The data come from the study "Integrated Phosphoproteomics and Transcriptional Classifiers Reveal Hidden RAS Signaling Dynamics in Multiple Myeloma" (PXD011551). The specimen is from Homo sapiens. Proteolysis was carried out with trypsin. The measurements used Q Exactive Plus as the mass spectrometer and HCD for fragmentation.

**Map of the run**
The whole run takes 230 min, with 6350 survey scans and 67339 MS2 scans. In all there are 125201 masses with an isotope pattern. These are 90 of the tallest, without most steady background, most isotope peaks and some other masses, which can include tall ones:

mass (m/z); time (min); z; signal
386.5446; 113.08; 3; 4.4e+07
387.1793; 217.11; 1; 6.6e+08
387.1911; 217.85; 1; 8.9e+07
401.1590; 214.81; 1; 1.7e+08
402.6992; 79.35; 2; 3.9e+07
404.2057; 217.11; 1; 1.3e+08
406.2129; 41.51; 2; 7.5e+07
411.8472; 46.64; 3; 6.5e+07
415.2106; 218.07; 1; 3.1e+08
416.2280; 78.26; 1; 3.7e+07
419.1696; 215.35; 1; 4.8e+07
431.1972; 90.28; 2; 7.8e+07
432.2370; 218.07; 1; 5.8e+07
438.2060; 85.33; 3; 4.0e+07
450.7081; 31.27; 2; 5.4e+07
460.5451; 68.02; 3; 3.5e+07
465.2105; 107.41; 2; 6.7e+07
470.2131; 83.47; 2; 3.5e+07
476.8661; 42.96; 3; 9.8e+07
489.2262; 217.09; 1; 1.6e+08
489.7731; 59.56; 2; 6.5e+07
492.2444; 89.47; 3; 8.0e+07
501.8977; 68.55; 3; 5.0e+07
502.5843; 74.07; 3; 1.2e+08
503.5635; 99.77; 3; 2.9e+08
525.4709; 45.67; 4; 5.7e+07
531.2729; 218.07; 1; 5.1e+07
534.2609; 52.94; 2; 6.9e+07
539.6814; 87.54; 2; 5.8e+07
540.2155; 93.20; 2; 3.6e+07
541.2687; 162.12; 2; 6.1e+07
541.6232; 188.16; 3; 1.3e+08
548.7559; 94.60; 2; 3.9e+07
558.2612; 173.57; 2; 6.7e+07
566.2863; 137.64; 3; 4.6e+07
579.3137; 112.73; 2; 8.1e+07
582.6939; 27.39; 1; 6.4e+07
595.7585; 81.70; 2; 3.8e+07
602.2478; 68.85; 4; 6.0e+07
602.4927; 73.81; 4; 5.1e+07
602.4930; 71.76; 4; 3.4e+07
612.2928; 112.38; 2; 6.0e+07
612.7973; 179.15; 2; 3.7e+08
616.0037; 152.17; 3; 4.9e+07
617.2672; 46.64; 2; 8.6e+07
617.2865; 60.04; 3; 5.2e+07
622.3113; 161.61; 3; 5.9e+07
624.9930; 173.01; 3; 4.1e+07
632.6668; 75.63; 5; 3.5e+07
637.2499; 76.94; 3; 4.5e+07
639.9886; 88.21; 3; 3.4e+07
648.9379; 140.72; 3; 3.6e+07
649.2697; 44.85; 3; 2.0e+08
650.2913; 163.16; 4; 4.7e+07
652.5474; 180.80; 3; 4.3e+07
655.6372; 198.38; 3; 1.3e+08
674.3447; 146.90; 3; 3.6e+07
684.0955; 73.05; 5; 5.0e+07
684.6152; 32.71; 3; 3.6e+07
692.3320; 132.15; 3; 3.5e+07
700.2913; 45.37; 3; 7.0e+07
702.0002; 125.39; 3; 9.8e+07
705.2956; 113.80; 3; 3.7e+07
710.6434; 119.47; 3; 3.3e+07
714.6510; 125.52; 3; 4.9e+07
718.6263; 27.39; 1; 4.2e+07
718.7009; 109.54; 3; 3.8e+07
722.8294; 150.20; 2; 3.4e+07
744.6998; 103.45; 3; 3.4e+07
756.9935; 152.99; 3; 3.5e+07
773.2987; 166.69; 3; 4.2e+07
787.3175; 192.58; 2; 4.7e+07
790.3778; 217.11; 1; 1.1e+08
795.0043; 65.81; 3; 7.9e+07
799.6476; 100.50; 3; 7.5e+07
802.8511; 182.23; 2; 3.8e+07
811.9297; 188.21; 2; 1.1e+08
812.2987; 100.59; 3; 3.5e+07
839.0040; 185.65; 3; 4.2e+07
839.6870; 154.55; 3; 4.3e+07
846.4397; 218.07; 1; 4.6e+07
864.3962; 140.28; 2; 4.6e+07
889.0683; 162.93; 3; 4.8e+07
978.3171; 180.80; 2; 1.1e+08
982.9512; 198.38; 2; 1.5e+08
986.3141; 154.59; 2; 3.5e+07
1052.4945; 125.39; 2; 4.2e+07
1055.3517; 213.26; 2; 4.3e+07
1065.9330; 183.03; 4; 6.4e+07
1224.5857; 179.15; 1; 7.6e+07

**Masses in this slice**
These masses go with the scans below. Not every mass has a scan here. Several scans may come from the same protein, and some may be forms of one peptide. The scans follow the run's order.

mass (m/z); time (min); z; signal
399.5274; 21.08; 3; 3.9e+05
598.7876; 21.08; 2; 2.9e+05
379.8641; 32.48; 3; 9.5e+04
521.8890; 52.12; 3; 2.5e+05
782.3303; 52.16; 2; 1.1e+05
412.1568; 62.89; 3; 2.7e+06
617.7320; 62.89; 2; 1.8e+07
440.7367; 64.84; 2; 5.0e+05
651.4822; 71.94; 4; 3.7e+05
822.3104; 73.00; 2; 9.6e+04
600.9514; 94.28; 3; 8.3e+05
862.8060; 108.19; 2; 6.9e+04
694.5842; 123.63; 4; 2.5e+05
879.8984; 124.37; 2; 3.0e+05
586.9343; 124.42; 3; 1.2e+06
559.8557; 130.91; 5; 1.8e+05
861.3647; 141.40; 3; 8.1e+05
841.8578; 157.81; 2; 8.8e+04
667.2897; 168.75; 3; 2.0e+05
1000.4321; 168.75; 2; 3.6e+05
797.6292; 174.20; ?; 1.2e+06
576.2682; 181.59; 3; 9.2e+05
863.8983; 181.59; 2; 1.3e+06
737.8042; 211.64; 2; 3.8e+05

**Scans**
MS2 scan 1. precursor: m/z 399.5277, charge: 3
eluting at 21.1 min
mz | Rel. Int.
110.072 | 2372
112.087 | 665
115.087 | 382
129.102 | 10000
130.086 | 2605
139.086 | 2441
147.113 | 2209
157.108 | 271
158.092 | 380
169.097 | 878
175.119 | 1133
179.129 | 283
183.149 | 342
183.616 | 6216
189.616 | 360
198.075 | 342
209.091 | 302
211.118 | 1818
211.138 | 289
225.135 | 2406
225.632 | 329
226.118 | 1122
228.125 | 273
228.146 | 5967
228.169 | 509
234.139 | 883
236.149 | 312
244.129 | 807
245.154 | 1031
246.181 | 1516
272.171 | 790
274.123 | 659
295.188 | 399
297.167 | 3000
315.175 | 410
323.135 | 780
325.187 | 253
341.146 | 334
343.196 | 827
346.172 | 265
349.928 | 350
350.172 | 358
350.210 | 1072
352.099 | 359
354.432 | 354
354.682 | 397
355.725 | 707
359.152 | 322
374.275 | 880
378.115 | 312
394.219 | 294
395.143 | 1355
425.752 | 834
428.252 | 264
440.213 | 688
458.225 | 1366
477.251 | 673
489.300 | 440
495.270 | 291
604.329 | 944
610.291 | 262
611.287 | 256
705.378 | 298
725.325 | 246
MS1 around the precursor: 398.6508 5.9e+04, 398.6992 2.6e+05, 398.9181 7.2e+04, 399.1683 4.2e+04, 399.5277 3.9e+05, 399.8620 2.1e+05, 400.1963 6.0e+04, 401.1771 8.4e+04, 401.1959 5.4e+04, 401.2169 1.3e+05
Peptide matches: {"ARS(ph)PTDDKVK": "high"}
From: Serine/threonine-protein kinase PRP4 homolog (PRP4K, Q13523)
Matched peaks: immonium R-NH3 = 112.087, y1-H2O = 129.102, y1-NH3 = 130.086, y1 = 147.113, y3-NH3++ = 179.129, b3++ = 198.075, b2-NH3 = 211.118, b2 = 228.146, y2-H2O = 228.169, y4-H2O++ = 236.149, y4++ = 245.154, y2 = 246.181, b3-H3PO4 = 297.167, DKV internal = 343.196, y3 = 374.275, b3-NH3 = 378.115, b4-H3PO4 = 394.219, b3 = 395.143, DDKV internal = 458.225, y4 = 489.300, b5-H3PO4 = 495.270, y5 = 604.329, b6-H3PO4 = 610.291, y6 = 705.378, b7-H3PO4 = 725.325

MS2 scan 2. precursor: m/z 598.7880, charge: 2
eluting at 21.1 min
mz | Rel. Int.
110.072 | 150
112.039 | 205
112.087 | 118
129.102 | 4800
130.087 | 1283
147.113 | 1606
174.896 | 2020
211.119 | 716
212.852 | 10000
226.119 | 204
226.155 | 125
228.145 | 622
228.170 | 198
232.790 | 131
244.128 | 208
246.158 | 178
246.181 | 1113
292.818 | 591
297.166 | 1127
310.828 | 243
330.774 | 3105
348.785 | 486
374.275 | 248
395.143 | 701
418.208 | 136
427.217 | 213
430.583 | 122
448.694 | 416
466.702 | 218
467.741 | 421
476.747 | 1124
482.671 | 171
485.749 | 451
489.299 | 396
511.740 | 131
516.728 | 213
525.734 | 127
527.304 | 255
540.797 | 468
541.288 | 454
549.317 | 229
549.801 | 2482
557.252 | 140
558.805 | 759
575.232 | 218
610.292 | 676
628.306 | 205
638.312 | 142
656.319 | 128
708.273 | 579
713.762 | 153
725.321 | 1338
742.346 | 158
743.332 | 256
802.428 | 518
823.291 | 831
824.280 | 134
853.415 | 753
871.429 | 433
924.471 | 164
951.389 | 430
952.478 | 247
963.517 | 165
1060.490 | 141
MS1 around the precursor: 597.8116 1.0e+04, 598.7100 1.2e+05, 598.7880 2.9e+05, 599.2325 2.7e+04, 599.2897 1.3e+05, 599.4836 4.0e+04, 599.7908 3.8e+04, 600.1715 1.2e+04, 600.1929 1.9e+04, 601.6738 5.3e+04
The same neutral mass as scan 1, in a different charge state and at about the same time. Recurring here: that scan's b2, b3, y1, y2, y3 and y4.
Peptide matches: {"ARS(ph)PTDDKVK": "high"}
From: Serine/threonine-protein kinase PRP4 homolog (PRP4K, Q13523)
Matched peaks: immonium R-NH3 = 112.087, y1-H2O = 129.102, y1-NH3 = 130.087, y1 = 147.113, b2-NH3 = 211.119, b2 = 228.145, y2-H2O = 228.170, y2 = 246.181, b3-H3PO4 = 297.166, y3 = 374.275, b3 = 395.143, b9-H3PO4++ = 476.747, y4 = 489.299, b9-H2O++ = 516.728, b9++ = 525.734, prec-H3PO4++ = 549.801, PTDDK internal = 557.252, b5-H2O = 575.232, b6-H3PO4 = 610.292, PTDDKV internal = 656.319, b6 = 708.273, b7-H3PO4 = 725.321, y7 = 802.428, b7 = 823.291, b8-H3PO4 = 853.415, b8 = 951.389, b9-H3PO4 = 952.478

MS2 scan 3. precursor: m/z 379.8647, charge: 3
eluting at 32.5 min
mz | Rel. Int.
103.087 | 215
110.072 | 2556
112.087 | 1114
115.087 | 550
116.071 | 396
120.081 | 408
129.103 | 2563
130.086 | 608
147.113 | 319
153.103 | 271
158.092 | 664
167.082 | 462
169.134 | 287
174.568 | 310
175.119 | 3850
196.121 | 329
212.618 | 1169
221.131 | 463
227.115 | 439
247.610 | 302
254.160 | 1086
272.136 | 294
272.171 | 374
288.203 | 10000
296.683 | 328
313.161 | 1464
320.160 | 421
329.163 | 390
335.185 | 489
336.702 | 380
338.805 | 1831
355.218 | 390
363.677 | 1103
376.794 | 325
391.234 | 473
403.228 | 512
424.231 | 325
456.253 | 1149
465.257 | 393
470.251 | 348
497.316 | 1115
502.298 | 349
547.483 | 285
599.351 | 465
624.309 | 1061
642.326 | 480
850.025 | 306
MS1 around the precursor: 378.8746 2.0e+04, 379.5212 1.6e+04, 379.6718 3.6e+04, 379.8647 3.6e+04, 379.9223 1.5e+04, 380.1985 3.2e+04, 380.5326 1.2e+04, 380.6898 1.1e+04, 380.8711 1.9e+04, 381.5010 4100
Peptide matches: {"KSRS(ph)PVDLR": "medium", "KS(ph)RSPVDLR": "very low"}
These differ only in where the modification sits.
From: Serine/threonine-protein kinase PRP4 homolog (PRP4K, Q13523)
Matched peaks under the best match: immonium R-NH3 = 112.087, y1-NH3 = 158.092, y1 = 175.119, b4-H3PO4++ = 221.131, y2 = 288.203, y3 = 403.228, y8-H3PO4++ = 456.253, y4 = 502.298, y5 = 599.351

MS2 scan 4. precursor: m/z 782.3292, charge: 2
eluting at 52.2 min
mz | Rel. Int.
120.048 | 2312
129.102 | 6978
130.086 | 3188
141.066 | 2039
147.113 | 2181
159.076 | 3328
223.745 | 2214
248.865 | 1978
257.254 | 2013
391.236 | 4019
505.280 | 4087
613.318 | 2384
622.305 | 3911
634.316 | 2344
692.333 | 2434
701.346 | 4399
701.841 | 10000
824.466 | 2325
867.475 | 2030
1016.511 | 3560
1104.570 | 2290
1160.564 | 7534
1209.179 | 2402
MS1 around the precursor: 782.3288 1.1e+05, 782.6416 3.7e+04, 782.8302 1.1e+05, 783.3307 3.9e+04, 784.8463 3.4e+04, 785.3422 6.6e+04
Peptide matches: {"TGM(ox)GSGS(ph)AGKEGGPFK": "fairly high"}
From: C2 domain-containing protein 5 (C2CD5, Q86YS7)
Matched peaks: y1-H2O = 129.102, y1-NH3 = 130.086, b2-H2O = 141.066, y1 = 147.113, b2 = 159.076, y3 = 391.236, y5 = 505.280, y6 = 634.316, y11-H3PO4 = 1016.511, y13-H3PO4 = 1160.564

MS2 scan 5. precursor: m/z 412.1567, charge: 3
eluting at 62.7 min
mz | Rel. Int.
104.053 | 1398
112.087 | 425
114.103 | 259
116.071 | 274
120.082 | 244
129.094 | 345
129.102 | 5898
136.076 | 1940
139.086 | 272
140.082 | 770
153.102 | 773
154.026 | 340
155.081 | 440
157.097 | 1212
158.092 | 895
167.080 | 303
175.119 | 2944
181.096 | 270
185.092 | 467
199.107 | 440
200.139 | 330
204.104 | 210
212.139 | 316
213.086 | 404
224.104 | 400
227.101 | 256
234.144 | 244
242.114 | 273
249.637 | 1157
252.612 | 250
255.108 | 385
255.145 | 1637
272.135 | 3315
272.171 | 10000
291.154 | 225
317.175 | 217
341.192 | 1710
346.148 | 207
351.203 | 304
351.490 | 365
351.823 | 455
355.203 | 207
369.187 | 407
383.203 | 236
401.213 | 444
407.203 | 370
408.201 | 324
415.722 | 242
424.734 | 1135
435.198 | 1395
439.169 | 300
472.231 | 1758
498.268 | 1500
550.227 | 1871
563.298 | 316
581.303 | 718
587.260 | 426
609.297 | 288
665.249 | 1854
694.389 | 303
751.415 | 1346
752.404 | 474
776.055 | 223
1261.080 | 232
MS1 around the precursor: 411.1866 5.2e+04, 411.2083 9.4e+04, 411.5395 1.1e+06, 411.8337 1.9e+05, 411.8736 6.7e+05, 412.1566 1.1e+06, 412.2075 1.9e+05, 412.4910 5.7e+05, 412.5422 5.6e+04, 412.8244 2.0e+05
Peptide matches: {"RDYDDMS(ph)PR": "high"}
From: Heterogeneous nuclear ribonucleoprotein K (HNRNPK, P61978)
Matched peaks: immonium M = 104.053, immonium R-NH3 = 112.087, immonium Y = 136.076, y1-NH3 = 158.092, y1 = 175.119, b2-NH3 = 255.108, y2-NH3 = 255.145, b2 = 272.135, y2 = 272.171, y3-H3PO4 = 341.192, a3 = 407.203, b3 = 435.198, y3 = 439.169, y4-H3PO4 = 472.231, b4 = 550.227, y5-H3PO4 = 587.260, b5 = 665.249

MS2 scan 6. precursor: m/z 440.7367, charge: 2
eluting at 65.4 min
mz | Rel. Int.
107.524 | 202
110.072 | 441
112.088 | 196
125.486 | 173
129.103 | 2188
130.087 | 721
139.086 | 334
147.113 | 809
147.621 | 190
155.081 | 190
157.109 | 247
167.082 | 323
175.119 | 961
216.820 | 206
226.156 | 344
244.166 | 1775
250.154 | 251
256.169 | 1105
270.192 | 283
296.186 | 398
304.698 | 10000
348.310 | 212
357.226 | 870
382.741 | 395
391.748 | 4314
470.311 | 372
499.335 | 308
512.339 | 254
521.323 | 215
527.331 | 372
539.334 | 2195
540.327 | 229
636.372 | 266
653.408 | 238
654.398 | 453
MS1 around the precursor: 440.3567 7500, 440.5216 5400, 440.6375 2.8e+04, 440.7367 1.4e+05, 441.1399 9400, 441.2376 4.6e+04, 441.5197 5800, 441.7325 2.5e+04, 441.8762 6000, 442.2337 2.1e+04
Peptide matches: {"RLSLS(ph)PK": "medium", "LRSLS(ph)PK": "very low", "RSLLS(ph)PK": "very low"}
More than one peptide fits the precursor and some of the fragments.
From: Shugoshin 1 (SGO1, Q5FBB7), if the peptide is right
Matched peaks under the best match: immonium R-NH3 = 112.088, y1-H2O = 129.103, y1-NH3 = 130.087, y1 = 147.113, y2-H2O = 226.156, y2 = 244.166, b2 = 270.192, b3 = 357.226, prec-H3PO4++ = 391.748, b4 = 470.311, b5-H3PO4 = 539.334

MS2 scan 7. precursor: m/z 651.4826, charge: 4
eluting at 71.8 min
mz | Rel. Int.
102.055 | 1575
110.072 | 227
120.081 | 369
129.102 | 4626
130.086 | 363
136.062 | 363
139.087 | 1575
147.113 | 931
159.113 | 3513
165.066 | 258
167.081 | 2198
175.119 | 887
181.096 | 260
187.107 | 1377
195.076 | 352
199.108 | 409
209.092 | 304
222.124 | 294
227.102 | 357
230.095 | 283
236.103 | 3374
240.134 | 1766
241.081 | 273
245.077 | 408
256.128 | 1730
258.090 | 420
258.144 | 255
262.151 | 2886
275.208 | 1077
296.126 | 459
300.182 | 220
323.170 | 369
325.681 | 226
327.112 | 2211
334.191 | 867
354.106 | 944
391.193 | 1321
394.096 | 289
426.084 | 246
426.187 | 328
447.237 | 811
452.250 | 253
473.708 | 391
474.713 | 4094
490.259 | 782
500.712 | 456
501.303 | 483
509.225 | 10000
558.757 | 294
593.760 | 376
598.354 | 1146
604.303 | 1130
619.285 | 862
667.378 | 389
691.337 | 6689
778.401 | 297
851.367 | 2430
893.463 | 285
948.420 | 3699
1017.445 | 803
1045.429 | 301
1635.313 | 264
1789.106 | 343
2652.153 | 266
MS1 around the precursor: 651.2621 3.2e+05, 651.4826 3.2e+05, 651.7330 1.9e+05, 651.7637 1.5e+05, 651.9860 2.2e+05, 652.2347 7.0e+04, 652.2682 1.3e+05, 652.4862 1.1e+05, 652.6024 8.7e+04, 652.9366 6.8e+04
Peptide matches: unknown

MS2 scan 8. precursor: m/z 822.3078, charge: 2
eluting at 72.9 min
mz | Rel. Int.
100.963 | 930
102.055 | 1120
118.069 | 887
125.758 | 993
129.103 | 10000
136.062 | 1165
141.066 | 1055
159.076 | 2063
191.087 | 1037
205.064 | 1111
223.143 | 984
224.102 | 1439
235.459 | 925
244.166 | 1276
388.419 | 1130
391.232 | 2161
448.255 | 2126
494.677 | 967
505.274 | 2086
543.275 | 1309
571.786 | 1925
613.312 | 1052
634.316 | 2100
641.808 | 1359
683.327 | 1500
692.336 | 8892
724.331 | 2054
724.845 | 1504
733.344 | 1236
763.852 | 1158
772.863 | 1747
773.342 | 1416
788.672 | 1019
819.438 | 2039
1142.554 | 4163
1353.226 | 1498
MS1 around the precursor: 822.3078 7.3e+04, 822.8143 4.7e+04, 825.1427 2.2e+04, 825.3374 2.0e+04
Relative to scan 4, this peptide measures about 79.96 Da heavier. Recurring here: that scan's b2, y3, y5 and y6.
Peptide matches: {"TGM(ox)GS(ph)GS(ph)AGKEGGPFK": "medium", "T(ph)GM(ox)GSGS(ph)AGKEGGPFK": "very low", "T(ph)GM(ox)GS(ph)GSAGKEGGPFK": "very low"}
These differ only in where the modification sits.
From: C2 domain-containing protein 5 (C2CD5, Q86YS7)
Matched peaks under the best match: immonium E = 102.055, y1-H2O = 129.103, b2-H2O = 141.066, b2 = 159.076, y3 = 391.232, y4 = 448.255, y5 = 505.274, y6 = 634.316, y8 = 819.438

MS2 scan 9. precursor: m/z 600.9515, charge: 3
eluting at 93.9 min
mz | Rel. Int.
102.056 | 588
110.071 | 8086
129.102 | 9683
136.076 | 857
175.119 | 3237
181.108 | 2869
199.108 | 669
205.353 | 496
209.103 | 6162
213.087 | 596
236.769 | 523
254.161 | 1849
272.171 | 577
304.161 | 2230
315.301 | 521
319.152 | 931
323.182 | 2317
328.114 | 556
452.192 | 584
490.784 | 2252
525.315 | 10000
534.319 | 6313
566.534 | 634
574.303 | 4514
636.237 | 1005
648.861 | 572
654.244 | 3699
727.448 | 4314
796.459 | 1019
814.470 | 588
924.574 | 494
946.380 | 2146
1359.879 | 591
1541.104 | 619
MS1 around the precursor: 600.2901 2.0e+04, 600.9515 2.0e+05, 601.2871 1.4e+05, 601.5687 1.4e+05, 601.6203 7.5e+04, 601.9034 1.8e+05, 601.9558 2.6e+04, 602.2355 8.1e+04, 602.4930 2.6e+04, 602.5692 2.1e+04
Peptide matches: {"HAQDSDPRS(ph)PTLGIAR": "fairly high"}
From: Cell division cycle-associated protein 3 (CDCA3, Q99618)
Matched peaks: immonium H = 110.071, y1 = 175.119, a2 = 181.108, PT internal = 199.108, b2 = 209.103, DP internal = 213.087, PR internal = 254.161, b3-H2O = 319.152, b4 = 452.192, y10-H3PO4++ = 525.315, y10++ = 574.303, b6-H2O = 636.237, b6 = 654.244, y7 = 727.448, y8-H3PO4 = 796.459

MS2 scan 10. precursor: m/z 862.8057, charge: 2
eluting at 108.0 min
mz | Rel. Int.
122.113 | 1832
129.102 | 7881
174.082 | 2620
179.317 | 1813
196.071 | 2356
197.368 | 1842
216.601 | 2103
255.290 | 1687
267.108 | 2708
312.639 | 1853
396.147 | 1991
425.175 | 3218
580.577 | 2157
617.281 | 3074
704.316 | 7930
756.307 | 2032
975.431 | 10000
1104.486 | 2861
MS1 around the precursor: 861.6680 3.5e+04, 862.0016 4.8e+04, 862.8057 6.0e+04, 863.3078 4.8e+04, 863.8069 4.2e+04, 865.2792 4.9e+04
Peptide matches: {"SAS(ph)S(ph)GAEGDVSSEREP": "very low", "S(ph)ASS(ph)GAEGDVSSEREP": "very low", "S(ph)AS(ph)SGAEGDVSSEREP": "very low"}
These differ only in where the modification sits.
From: D-aminoacyl-tRNA deacylase 1 (DTD1, Q8TEA8)
Matched peaks under the best match: y5 = 617.281, y6 = 704.316, y9 = 975.431, y10 = 1104.486

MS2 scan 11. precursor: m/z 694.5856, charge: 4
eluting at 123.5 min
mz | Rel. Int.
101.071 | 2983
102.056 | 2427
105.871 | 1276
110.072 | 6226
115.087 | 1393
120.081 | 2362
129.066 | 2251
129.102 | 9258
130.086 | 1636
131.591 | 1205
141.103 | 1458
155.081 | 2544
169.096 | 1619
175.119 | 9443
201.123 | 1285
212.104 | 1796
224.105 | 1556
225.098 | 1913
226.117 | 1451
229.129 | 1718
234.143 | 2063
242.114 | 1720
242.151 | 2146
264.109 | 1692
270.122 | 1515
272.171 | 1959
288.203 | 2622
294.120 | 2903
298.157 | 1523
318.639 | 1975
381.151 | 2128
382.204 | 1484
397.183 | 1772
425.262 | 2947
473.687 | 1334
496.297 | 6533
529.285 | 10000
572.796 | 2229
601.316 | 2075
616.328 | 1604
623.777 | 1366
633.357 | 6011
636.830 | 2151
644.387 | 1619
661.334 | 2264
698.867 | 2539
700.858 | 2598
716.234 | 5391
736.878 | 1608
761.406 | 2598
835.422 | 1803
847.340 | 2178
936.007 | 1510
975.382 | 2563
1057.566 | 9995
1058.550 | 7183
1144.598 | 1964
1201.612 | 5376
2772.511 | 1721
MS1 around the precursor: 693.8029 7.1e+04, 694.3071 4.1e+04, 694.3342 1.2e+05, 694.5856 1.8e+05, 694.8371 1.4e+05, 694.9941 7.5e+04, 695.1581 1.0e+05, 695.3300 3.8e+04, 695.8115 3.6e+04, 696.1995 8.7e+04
Peptide matches: unassigned

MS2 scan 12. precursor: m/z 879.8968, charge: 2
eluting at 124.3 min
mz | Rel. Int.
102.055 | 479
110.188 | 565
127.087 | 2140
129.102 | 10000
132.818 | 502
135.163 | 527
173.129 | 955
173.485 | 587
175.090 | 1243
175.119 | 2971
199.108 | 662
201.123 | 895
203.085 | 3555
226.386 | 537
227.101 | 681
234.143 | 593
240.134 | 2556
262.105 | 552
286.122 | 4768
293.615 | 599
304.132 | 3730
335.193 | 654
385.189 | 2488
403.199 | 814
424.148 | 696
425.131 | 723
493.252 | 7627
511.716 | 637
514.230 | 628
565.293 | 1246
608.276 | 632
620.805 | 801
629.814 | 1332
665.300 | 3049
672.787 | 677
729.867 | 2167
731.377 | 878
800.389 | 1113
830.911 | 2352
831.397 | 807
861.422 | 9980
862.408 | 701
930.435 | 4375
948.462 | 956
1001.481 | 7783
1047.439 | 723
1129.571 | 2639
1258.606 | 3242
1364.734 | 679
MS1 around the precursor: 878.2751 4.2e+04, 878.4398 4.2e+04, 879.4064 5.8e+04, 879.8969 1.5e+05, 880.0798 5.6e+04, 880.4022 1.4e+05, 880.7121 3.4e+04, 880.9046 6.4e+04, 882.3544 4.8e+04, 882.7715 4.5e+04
Peptide matches: {"AMTVEKAS(ph)PVGDGNFR": "high"}
From: C2 domain-containing protein 5 (C2CD5, Q86YS7)
Matched peaks: immonium E = 102.055, TV-CO internal = 173.129, a2 = 175.090, y1 = 175.119, TV internal = 201.123, b2 = 203.085, b3-H2O = 286.122, b3 = 304.132, b4-H2O = 385.189, b4 = 403.199, y4 = 493.252, b5-H2O = 514.230, y11-H3PO4++ = 565.293, y5 = 608.276, y12-H3PO4++ = 629.814, y6 = 665.300, y14-H3PO4++ = 729.867, b7 = 731.377, b8-H3PO4 = 800.389, prec-H3PO4++ = 830.911, y8 = 861.422, y9-H3PO4 = 930.435, y10-H3PO4 = 1001.481, y11-H3PO4 = 1129.571, y12-H3PO4 = 1258.606

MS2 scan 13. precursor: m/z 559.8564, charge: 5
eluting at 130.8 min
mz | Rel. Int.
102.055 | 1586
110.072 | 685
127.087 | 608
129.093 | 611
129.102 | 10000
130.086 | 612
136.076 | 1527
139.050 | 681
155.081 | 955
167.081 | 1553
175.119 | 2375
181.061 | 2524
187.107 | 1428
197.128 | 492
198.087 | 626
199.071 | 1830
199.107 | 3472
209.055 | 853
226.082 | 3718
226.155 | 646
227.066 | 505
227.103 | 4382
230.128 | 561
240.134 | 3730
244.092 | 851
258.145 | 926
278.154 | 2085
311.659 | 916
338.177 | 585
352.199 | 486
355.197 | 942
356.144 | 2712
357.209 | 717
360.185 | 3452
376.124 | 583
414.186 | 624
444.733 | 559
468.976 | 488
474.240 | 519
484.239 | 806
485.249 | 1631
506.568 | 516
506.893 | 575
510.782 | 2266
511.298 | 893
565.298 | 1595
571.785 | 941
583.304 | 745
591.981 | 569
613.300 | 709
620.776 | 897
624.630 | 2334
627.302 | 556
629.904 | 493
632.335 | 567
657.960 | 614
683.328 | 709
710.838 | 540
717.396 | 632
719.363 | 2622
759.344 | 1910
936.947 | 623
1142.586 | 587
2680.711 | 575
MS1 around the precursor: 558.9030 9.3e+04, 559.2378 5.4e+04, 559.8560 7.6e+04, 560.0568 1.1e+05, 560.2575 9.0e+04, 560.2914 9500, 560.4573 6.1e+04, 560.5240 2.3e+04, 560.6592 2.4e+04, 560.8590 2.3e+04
Peptide matches: {"ENPEEKVPEKPPT(ph)PKES(ph)PHFYR": "fairly high"}
From: Junctophilin-1 (JPH1, Q9HDC5)
Matched peaks: a1 = 102.055, immonium H = 110.072, immonium Y = 136.076, y1 = 175.119, b2-H2O = 226.082, b2-NH3 = 227.066, b2 = 244.092, y4++ = 311.659, y2 = 338.177, PEK internal = 355.197, PEE internal = 356.144, y5++ = 360.185, PPT(ph) internal = 376.124, y9+++ = 414.186, PEEK internal = 484.239, y3 = 485.249, y9-H3PO4++ = 571.785, PEEKV internal = 583.304, y9++ = 620.776, y5 = 719.363, y12-H3PO4++ = 759.344, y9-H3PO4 = 1142.586

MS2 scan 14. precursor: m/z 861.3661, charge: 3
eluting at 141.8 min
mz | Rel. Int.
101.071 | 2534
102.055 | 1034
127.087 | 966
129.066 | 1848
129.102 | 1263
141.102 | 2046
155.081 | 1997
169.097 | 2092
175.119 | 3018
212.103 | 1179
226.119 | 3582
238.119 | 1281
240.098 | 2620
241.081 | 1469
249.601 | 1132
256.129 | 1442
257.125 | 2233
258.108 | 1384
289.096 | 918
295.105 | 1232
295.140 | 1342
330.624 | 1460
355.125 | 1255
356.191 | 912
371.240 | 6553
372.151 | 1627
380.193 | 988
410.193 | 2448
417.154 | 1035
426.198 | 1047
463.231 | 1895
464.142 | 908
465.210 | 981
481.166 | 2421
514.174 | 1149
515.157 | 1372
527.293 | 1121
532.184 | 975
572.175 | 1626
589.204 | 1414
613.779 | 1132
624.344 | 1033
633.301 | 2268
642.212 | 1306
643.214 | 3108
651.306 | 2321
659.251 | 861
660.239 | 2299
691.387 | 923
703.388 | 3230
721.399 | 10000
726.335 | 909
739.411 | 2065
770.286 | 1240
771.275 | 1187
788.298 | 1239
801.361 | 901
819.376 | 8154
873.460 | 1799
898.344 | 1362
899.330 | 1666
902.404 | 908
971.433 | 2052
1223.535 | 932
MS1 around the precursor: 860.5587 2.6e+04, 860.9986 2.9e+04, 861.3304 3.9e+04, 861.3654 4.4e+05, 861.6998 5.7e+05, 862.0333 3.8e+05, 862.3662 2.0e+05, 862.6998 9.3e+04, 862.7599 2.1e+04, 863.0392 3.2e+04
Peptide matches: {"QENC(cam)GAQQVPAGPGTST(ph)PPSS(ph)PVR": "low", "QENC(cam)GAQQVPAGPGTST(ph)PPS(ph)SPVR": "very low", "QENC(cam)GAQQVPAGPGT(ph)STPPSS(ph)PVR": "very low", "QENC(cam)GAQQVPAGPGTS(ph)TPPSS(ph)PVR": "very low"}
These differ only in where the modification sits.
From: tRNA-dihydrouridine(47) synthase [NAD(P)(+)]-like (DUS3L, Q96G46)
Matched peaks under the best match: a1 = 101.071, immonium E = 102.055, GP-CO internal = 127.087, GA internal = 129.066, PA-CO internal = 141.102, GP internal = 155.081, PA internal = 169.097, y1 = 175.119, GPG internal = 212.103, PAG internal = 226.119, PGT-H2O internal = 238.119, b2-H2O = 240.098, b2-NH3 = 241.081, PGT internal = 256.129, QQ internal = 257.125, b2 = 258.108, C(cam)GA internal = 289.096, b3-NH3 = 355.125, QQV internal = 356.191, y3 = 371.240, b3 = 372.151, PAGPG internal = 380.193, y7++ = 410.193, C(cam)GAQ internal = 417.154, b4-H2O = 514.174, b4-NH3 = 515.157, y5-H3PO4 = 527.293, b4 = 532.184, b5-NH3 = 572.175, b5 = 589.204, y6-H3PO4 = 624.344, b6-NH3 = 643.214, b6 = 660.239, y7-H3PO4 = 721.399, b7-H2O = 770.286, b7-NH3 = 771.275, b7 = 788.298, y7-H2O = 801.361, y7 = 819.376, b8-H2O = 898.344, b8-NH3 = 899.330, y8-H3PO4 = 902.404

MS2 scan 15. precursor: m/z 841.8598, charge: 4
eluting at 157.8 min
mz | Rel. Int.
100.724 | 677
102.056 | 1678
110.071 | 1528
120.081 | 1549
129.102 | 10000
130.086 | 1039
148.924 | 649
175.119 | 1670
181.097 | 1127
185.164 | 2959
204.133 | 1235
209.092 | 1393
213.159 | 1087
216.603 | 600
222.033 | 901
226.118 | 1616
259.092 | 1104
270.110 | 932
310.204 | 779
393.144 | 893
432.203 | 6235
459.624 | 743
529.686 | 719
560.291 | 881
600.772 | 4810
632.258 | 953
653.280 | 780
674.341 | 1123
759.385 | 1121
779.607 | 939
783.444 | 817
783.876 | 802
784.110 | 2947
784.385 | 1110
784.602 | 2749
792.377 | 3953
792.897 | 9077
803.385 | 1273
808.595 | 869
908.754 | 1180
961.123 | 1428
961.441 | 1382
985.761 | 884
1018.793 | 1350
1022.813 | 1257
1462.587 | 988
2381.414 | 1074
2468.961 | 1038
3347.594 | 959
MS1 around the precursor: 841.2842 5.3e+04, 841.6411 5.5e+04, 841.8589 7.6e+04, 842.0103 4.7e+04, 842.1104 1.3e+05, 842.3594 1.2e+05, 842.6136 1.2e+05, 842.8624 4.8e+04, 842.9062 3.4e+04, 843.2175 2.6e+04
Peptide matches: {"QPS(ph)DSS(ph)VDKFVLRDEATEPGDQENKPC(cam)R": "very low", "QPS(ph)DS(ph)SVDKFVLRDEATEPGDQENKPC(cam)R": "very low", "QPSDS(ph)S(ph)VDKFVLRDEATEPGDQENKPC(cam)R": "very low", "QPS(ph)DSSVDKFVLRDEAT(ph)EPGDQENKPC(cam)R": "very low"}
These differ only in where the modification sits.
From: Huntingtin (HTT, P42858), if the peptide is right
Matched peaks under the best match: immonium E = 102.056, immonium F = 120.081, y1 = 175.119, b2-NH3 = 209.092, y3++ = 216.603, b2 = 226.118, PGD internal = 270.110, y3 = 432.203, y4 = 560.291, y10++ = 600.772, y5 = 674.341, y6 = 803.385

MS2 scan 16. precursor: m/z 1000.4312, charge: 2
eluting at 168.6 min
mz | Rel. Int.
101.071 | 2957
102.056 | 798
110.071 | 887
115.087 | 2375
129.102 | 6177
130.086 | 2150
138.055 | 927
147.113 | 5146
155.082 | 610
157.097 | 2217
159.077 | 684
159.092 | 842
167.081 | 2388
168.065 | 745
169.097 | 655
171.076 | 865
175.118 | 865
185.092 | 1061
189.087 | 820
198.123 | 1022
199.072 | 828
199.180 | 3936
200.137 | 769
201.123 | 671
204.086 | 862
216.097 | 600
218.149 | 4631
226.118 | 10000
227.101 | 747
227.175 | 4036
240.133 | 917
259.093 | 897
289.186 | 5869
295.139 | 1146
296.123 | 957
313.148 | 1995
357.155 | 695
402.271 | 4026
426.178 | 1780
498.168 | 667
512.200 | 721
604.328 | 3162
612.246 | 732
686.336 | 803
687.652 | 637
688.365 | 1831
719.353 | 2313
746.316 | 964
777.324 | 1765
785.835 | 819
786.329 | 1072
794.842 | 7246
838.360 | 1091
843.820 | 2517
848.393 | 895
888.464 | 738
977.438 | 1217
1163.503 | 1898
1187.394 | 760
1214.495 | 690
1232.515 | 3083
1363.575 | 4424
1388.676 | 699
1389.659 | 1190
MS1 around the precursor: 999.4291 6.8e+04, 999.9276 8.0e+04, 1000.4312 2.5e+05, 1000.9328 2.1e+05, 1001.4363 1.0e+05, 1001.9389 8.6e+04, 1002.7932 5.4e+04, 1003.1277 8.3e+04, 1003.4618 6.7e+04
Peptide matches: {"LLSPQMS(ph)GEEEDSDLAAK": "high"}
From: Huntingtin (HTT, P42858)
Matched peaks: immonium Q = 101.071, immonium E = 102.056, y1-H2O = 129.102, y1-NH3 = 130.086, y1 = 147.113, SP-CO internal = 157.097, SP-H2O internal = 167.081, SP internal = 185.092, PQ-CO internal = 198.123, a2 = 199.180, y2-H2O = 200.137, y2-NH3 = 201.123, y2 = 218.149, PQ internal = 226.118, b2 = 227.175, EE internal = 259.093, y3 = 289.186, SPQ-H2O internal = 295.139, SPQ internal = 313.148, PQM internal = 357.155, y4 = 402.271, y6 = 604.328, y7 = 719.353, y14-H3PO4++ = 746.316, y15-H3PO4++ = 794.842, y16-H3PO4++ = 838.360, y8 = 848.393, y9 = 977.438, y11 = 1163.503, y12-H3PO4 = 1232.515, y13-H3PO4 = 1363.575

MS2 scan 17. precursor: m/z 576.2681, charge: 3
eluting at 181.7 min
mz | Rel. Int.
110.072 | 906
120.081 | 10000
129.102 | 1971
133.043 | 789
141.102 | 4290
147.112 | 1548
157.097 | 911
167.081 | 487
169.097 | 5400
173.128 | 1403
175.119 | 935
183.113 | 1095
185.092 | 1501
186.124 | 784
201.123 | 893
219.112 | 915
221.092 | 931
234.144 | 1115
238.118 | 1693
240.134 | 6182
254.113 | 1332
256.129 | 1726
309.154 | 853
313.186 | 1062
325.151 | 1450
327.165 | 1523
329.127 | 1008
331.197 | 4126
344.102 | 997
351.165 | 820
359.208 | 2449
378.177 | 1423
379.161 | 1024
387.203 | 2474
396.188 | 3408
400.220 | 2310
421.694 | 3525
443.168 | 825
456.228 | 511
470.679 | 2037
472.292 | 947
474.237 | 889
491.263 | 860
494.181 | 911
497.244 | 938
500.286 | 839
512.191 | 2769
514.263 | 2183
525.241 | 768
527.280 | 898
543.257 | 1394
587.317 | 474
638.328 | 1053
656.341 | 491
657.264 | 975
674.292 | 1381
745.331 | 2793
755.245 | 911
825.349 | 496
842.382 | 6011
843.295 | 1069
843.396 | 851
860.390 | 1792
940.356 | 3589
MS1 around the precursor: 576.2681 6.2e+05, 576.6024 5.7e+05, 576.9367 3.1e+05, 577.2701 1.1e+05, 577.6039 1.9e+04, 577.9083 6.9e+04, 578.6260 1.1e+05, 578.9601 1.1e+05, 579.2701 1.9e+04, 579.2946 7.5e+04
Peptide matches: {"LSSPAAFLPAC(cam)NS(ph)PSK": "high"}
From: C2 domain-containing protein 5 (C2CD5, Q86YS7)
Matched peaks: immonium F = 120.081, y1-H2O = 129.102, immonium C(cam) = 133.043, PA-CO internal = 141.102, y1 = 147.112, y3-H2O++ = 157.097, SP-H2O internal = 167.081, PA internal = 169.097, a2 = 173.128, b2-H2O = 183.113, SP internal = 185.092, b2 = 201.123, AF internal = 219.112, y2 = 234.144, SPA-H2O internal = 238.118, PAA internal = 240.134, SPA internal = 256.129, y3-H2O = 313.186, SPAA internal = 327.165, PAC(cam) internal = 329.127, y3 = 331.197, PAAF internal = 387.203, y4-H3PO4 = 400.220, y8-H3PO4++ = 421.694, PAC(cam)N internal = 443.168, y8++ = 470.679, PAAFL internal = 500.286, y5-H3PO4 = 514.263, b6 = 527.280, b7-H2O = 656.341, y6-H3PO4 = 674.292, y7-H3PO4 = 745.331, y6-NH3 = 755.245, y8-H3PO4 = 842.382, y7 = 843.295, y8 = 940.356

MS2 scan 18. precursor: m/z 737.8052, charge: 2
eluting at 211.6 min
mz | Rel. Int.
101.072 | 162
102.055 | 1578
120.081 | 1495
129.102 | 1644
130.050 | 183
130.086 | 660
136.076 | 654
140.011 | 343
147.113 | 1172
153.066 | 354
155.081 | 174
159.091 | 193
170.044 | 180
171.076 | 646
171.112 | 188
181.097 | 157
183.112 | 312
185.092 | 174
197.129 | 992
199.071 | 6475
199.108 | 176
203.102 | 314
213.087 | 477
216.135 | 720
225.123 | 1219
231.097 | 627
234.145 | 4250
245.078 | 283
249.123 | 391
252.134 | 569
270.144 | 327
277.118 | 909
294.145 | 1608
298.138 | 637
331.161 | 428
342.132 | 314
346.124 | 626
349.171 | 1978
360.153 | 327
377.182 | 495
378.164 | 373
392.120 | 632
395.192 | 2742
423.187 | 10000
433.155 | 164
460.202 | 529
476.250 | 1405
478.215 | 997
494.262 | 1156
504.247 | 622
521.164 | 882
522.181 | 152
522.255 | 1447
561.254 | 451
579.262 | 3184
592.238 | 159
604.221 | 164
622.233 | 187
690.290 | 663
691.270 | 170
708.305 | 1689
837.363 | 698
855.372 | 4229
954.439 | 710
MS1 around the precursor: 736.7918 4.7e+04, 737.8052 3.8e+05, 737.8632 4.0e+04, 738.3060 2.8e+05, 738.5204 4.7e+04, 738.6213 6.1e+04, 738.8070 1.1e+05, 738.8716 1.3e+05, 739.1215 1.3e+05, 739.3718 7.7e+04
Peptide matches: {"(pyro)-QLS(ph)EVFETEDSK": "high"}
From: Cell division cycle-associated protein 3 (CDCA3, Q99618)
Matched peaks: immonium Q = 101.072, immonium E = 102.055, immonium F = 120.081, y1-H2O = 129.102, y1-NH3 = 130.086, y1 = 147.113, a2 = 197.129, ET-CO internal = 203.102, ET-H2O internal = 213.087, y2-H2O = 216.135, b2 = 225.123, ET internal = 231.097, y2 = 234.145, ED internal = 245.078, FE-CO internal = 249.123, FE internal = 277.118, b3-H3PO4 = 294.145, y3-H2O = 331.161, TED internal = 346.124, y3 = 349.171, FET-H2O internal = 360.153, FET internal = 378.164, b3 = 392.120, b4-H3PO4 = 423.187, TEDS internal = 433.155, y4-H2O = 460.202, y4 = 478.215, b4 = 521.164, b5-H3PO4 = 522.255, y5-H2O = 561.254, y5 = 579.262, y6-H2O = 690.290, y6 = 708.305, y7-H2O = 837.363, y7 = 855.372, y8 = 954.439

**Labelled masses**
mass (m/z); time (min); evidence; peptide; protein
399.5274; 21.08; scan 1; ARS(ph)PTDDKVK; PRP4K
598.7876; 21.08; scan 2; ARS(ph)PTDDKVK; PRP4K
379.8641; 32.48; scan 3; KSRS(ph)PVDLR (site uncertain); PRP4K
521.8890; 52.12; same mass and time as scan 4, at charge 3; TGM(ox)GSGS(ph)AGKEGGPFK; C2CD5
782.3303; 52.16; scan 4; TGM(ox)GSGS(ph)AGKEGGPFK; C2CD5
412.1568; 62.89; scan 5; RDYDDMS(ph)PR; HNRNPK
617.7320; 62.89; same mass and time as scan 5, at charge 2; RDYDDMS(ph)PR; HNRNPK
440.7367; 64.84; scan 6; RLSLS(ph)PK (uncertain); SGO1, if the peptide is right
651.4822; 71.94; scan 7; no label; -
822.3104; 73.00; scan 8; TGM(ox)GS(ph)GS(ph)AGKEGGPFK (site uncertain); C2CD5
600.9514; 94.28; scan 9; HAQDSDPRS(ph)PTLGIAR; CDCA3
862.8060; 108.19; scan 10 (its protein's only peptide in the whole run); SAS(ph)S(ph)GAEGDVSSEREP (site uncertain); DTD1 (rests on one peptide)
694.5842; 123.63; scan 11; no label; -
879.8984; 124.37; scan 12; AMTVEKAS(ph)PVGDGNFR; C2CD5
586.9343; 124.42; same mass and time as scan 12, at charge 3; AMTVEKAS(ph)PVGDGNFR; C2CD5
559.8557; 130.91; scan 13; ENPEEKVPEKPPT(ph)PKES(ph)PHFYR; JPH1
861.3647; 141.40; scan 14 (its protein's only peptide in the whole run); QENC(cam)GAQQVPAGPGTST(ph)PPSS(ph)PVR (site uncertain); DUS3L (rests on one peptide)
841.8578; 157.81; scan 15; QPS(ph)DSS(ph)VDKFVLRDEATEPGDQENKPC(cam)R (only a guess); HTT, if the peptide is right
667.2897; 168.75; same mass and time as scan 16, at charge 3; LLSPQMS(ph)GEEEDSDLAAK; HTT
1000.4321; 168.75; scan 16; LLSPQMS(ph)GEEEDSDLAAK; HTT
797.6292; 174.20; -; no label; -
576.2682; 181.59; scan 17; LSSPAAFLPAC(cam)NS(ph)PSK; C2CD5
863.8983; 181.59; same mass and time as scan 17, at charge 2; LSSPAAFLPAC(cam)NS(ph)PSK; C2CD5
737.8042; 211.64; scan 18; (pyro)-QLS(ph)EVFETEDSK; CDCA3

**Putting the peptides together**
- Scans 1, 2 and 3: 2 peptides of Serine/threonine-protein kinase PRP4 homolog (PRP4K, Q13523). These scans cover residues 255-264 and 291-299 of its 1007 residues.
- Scans 4, 8, 12 and 17: 3 peptides of C2 domain-containing protein 5 (C2CD5, Q86YS7). These scans cover residues 248-263, 317-332 and 845-860 of its 1000 residues.
- Scans 9 and 18: 2 peptides of Cell division cycle-associated protein 3 (CDCA3, Q99618). These scans cover residues 60-75 and 92-103 of its 268 residues.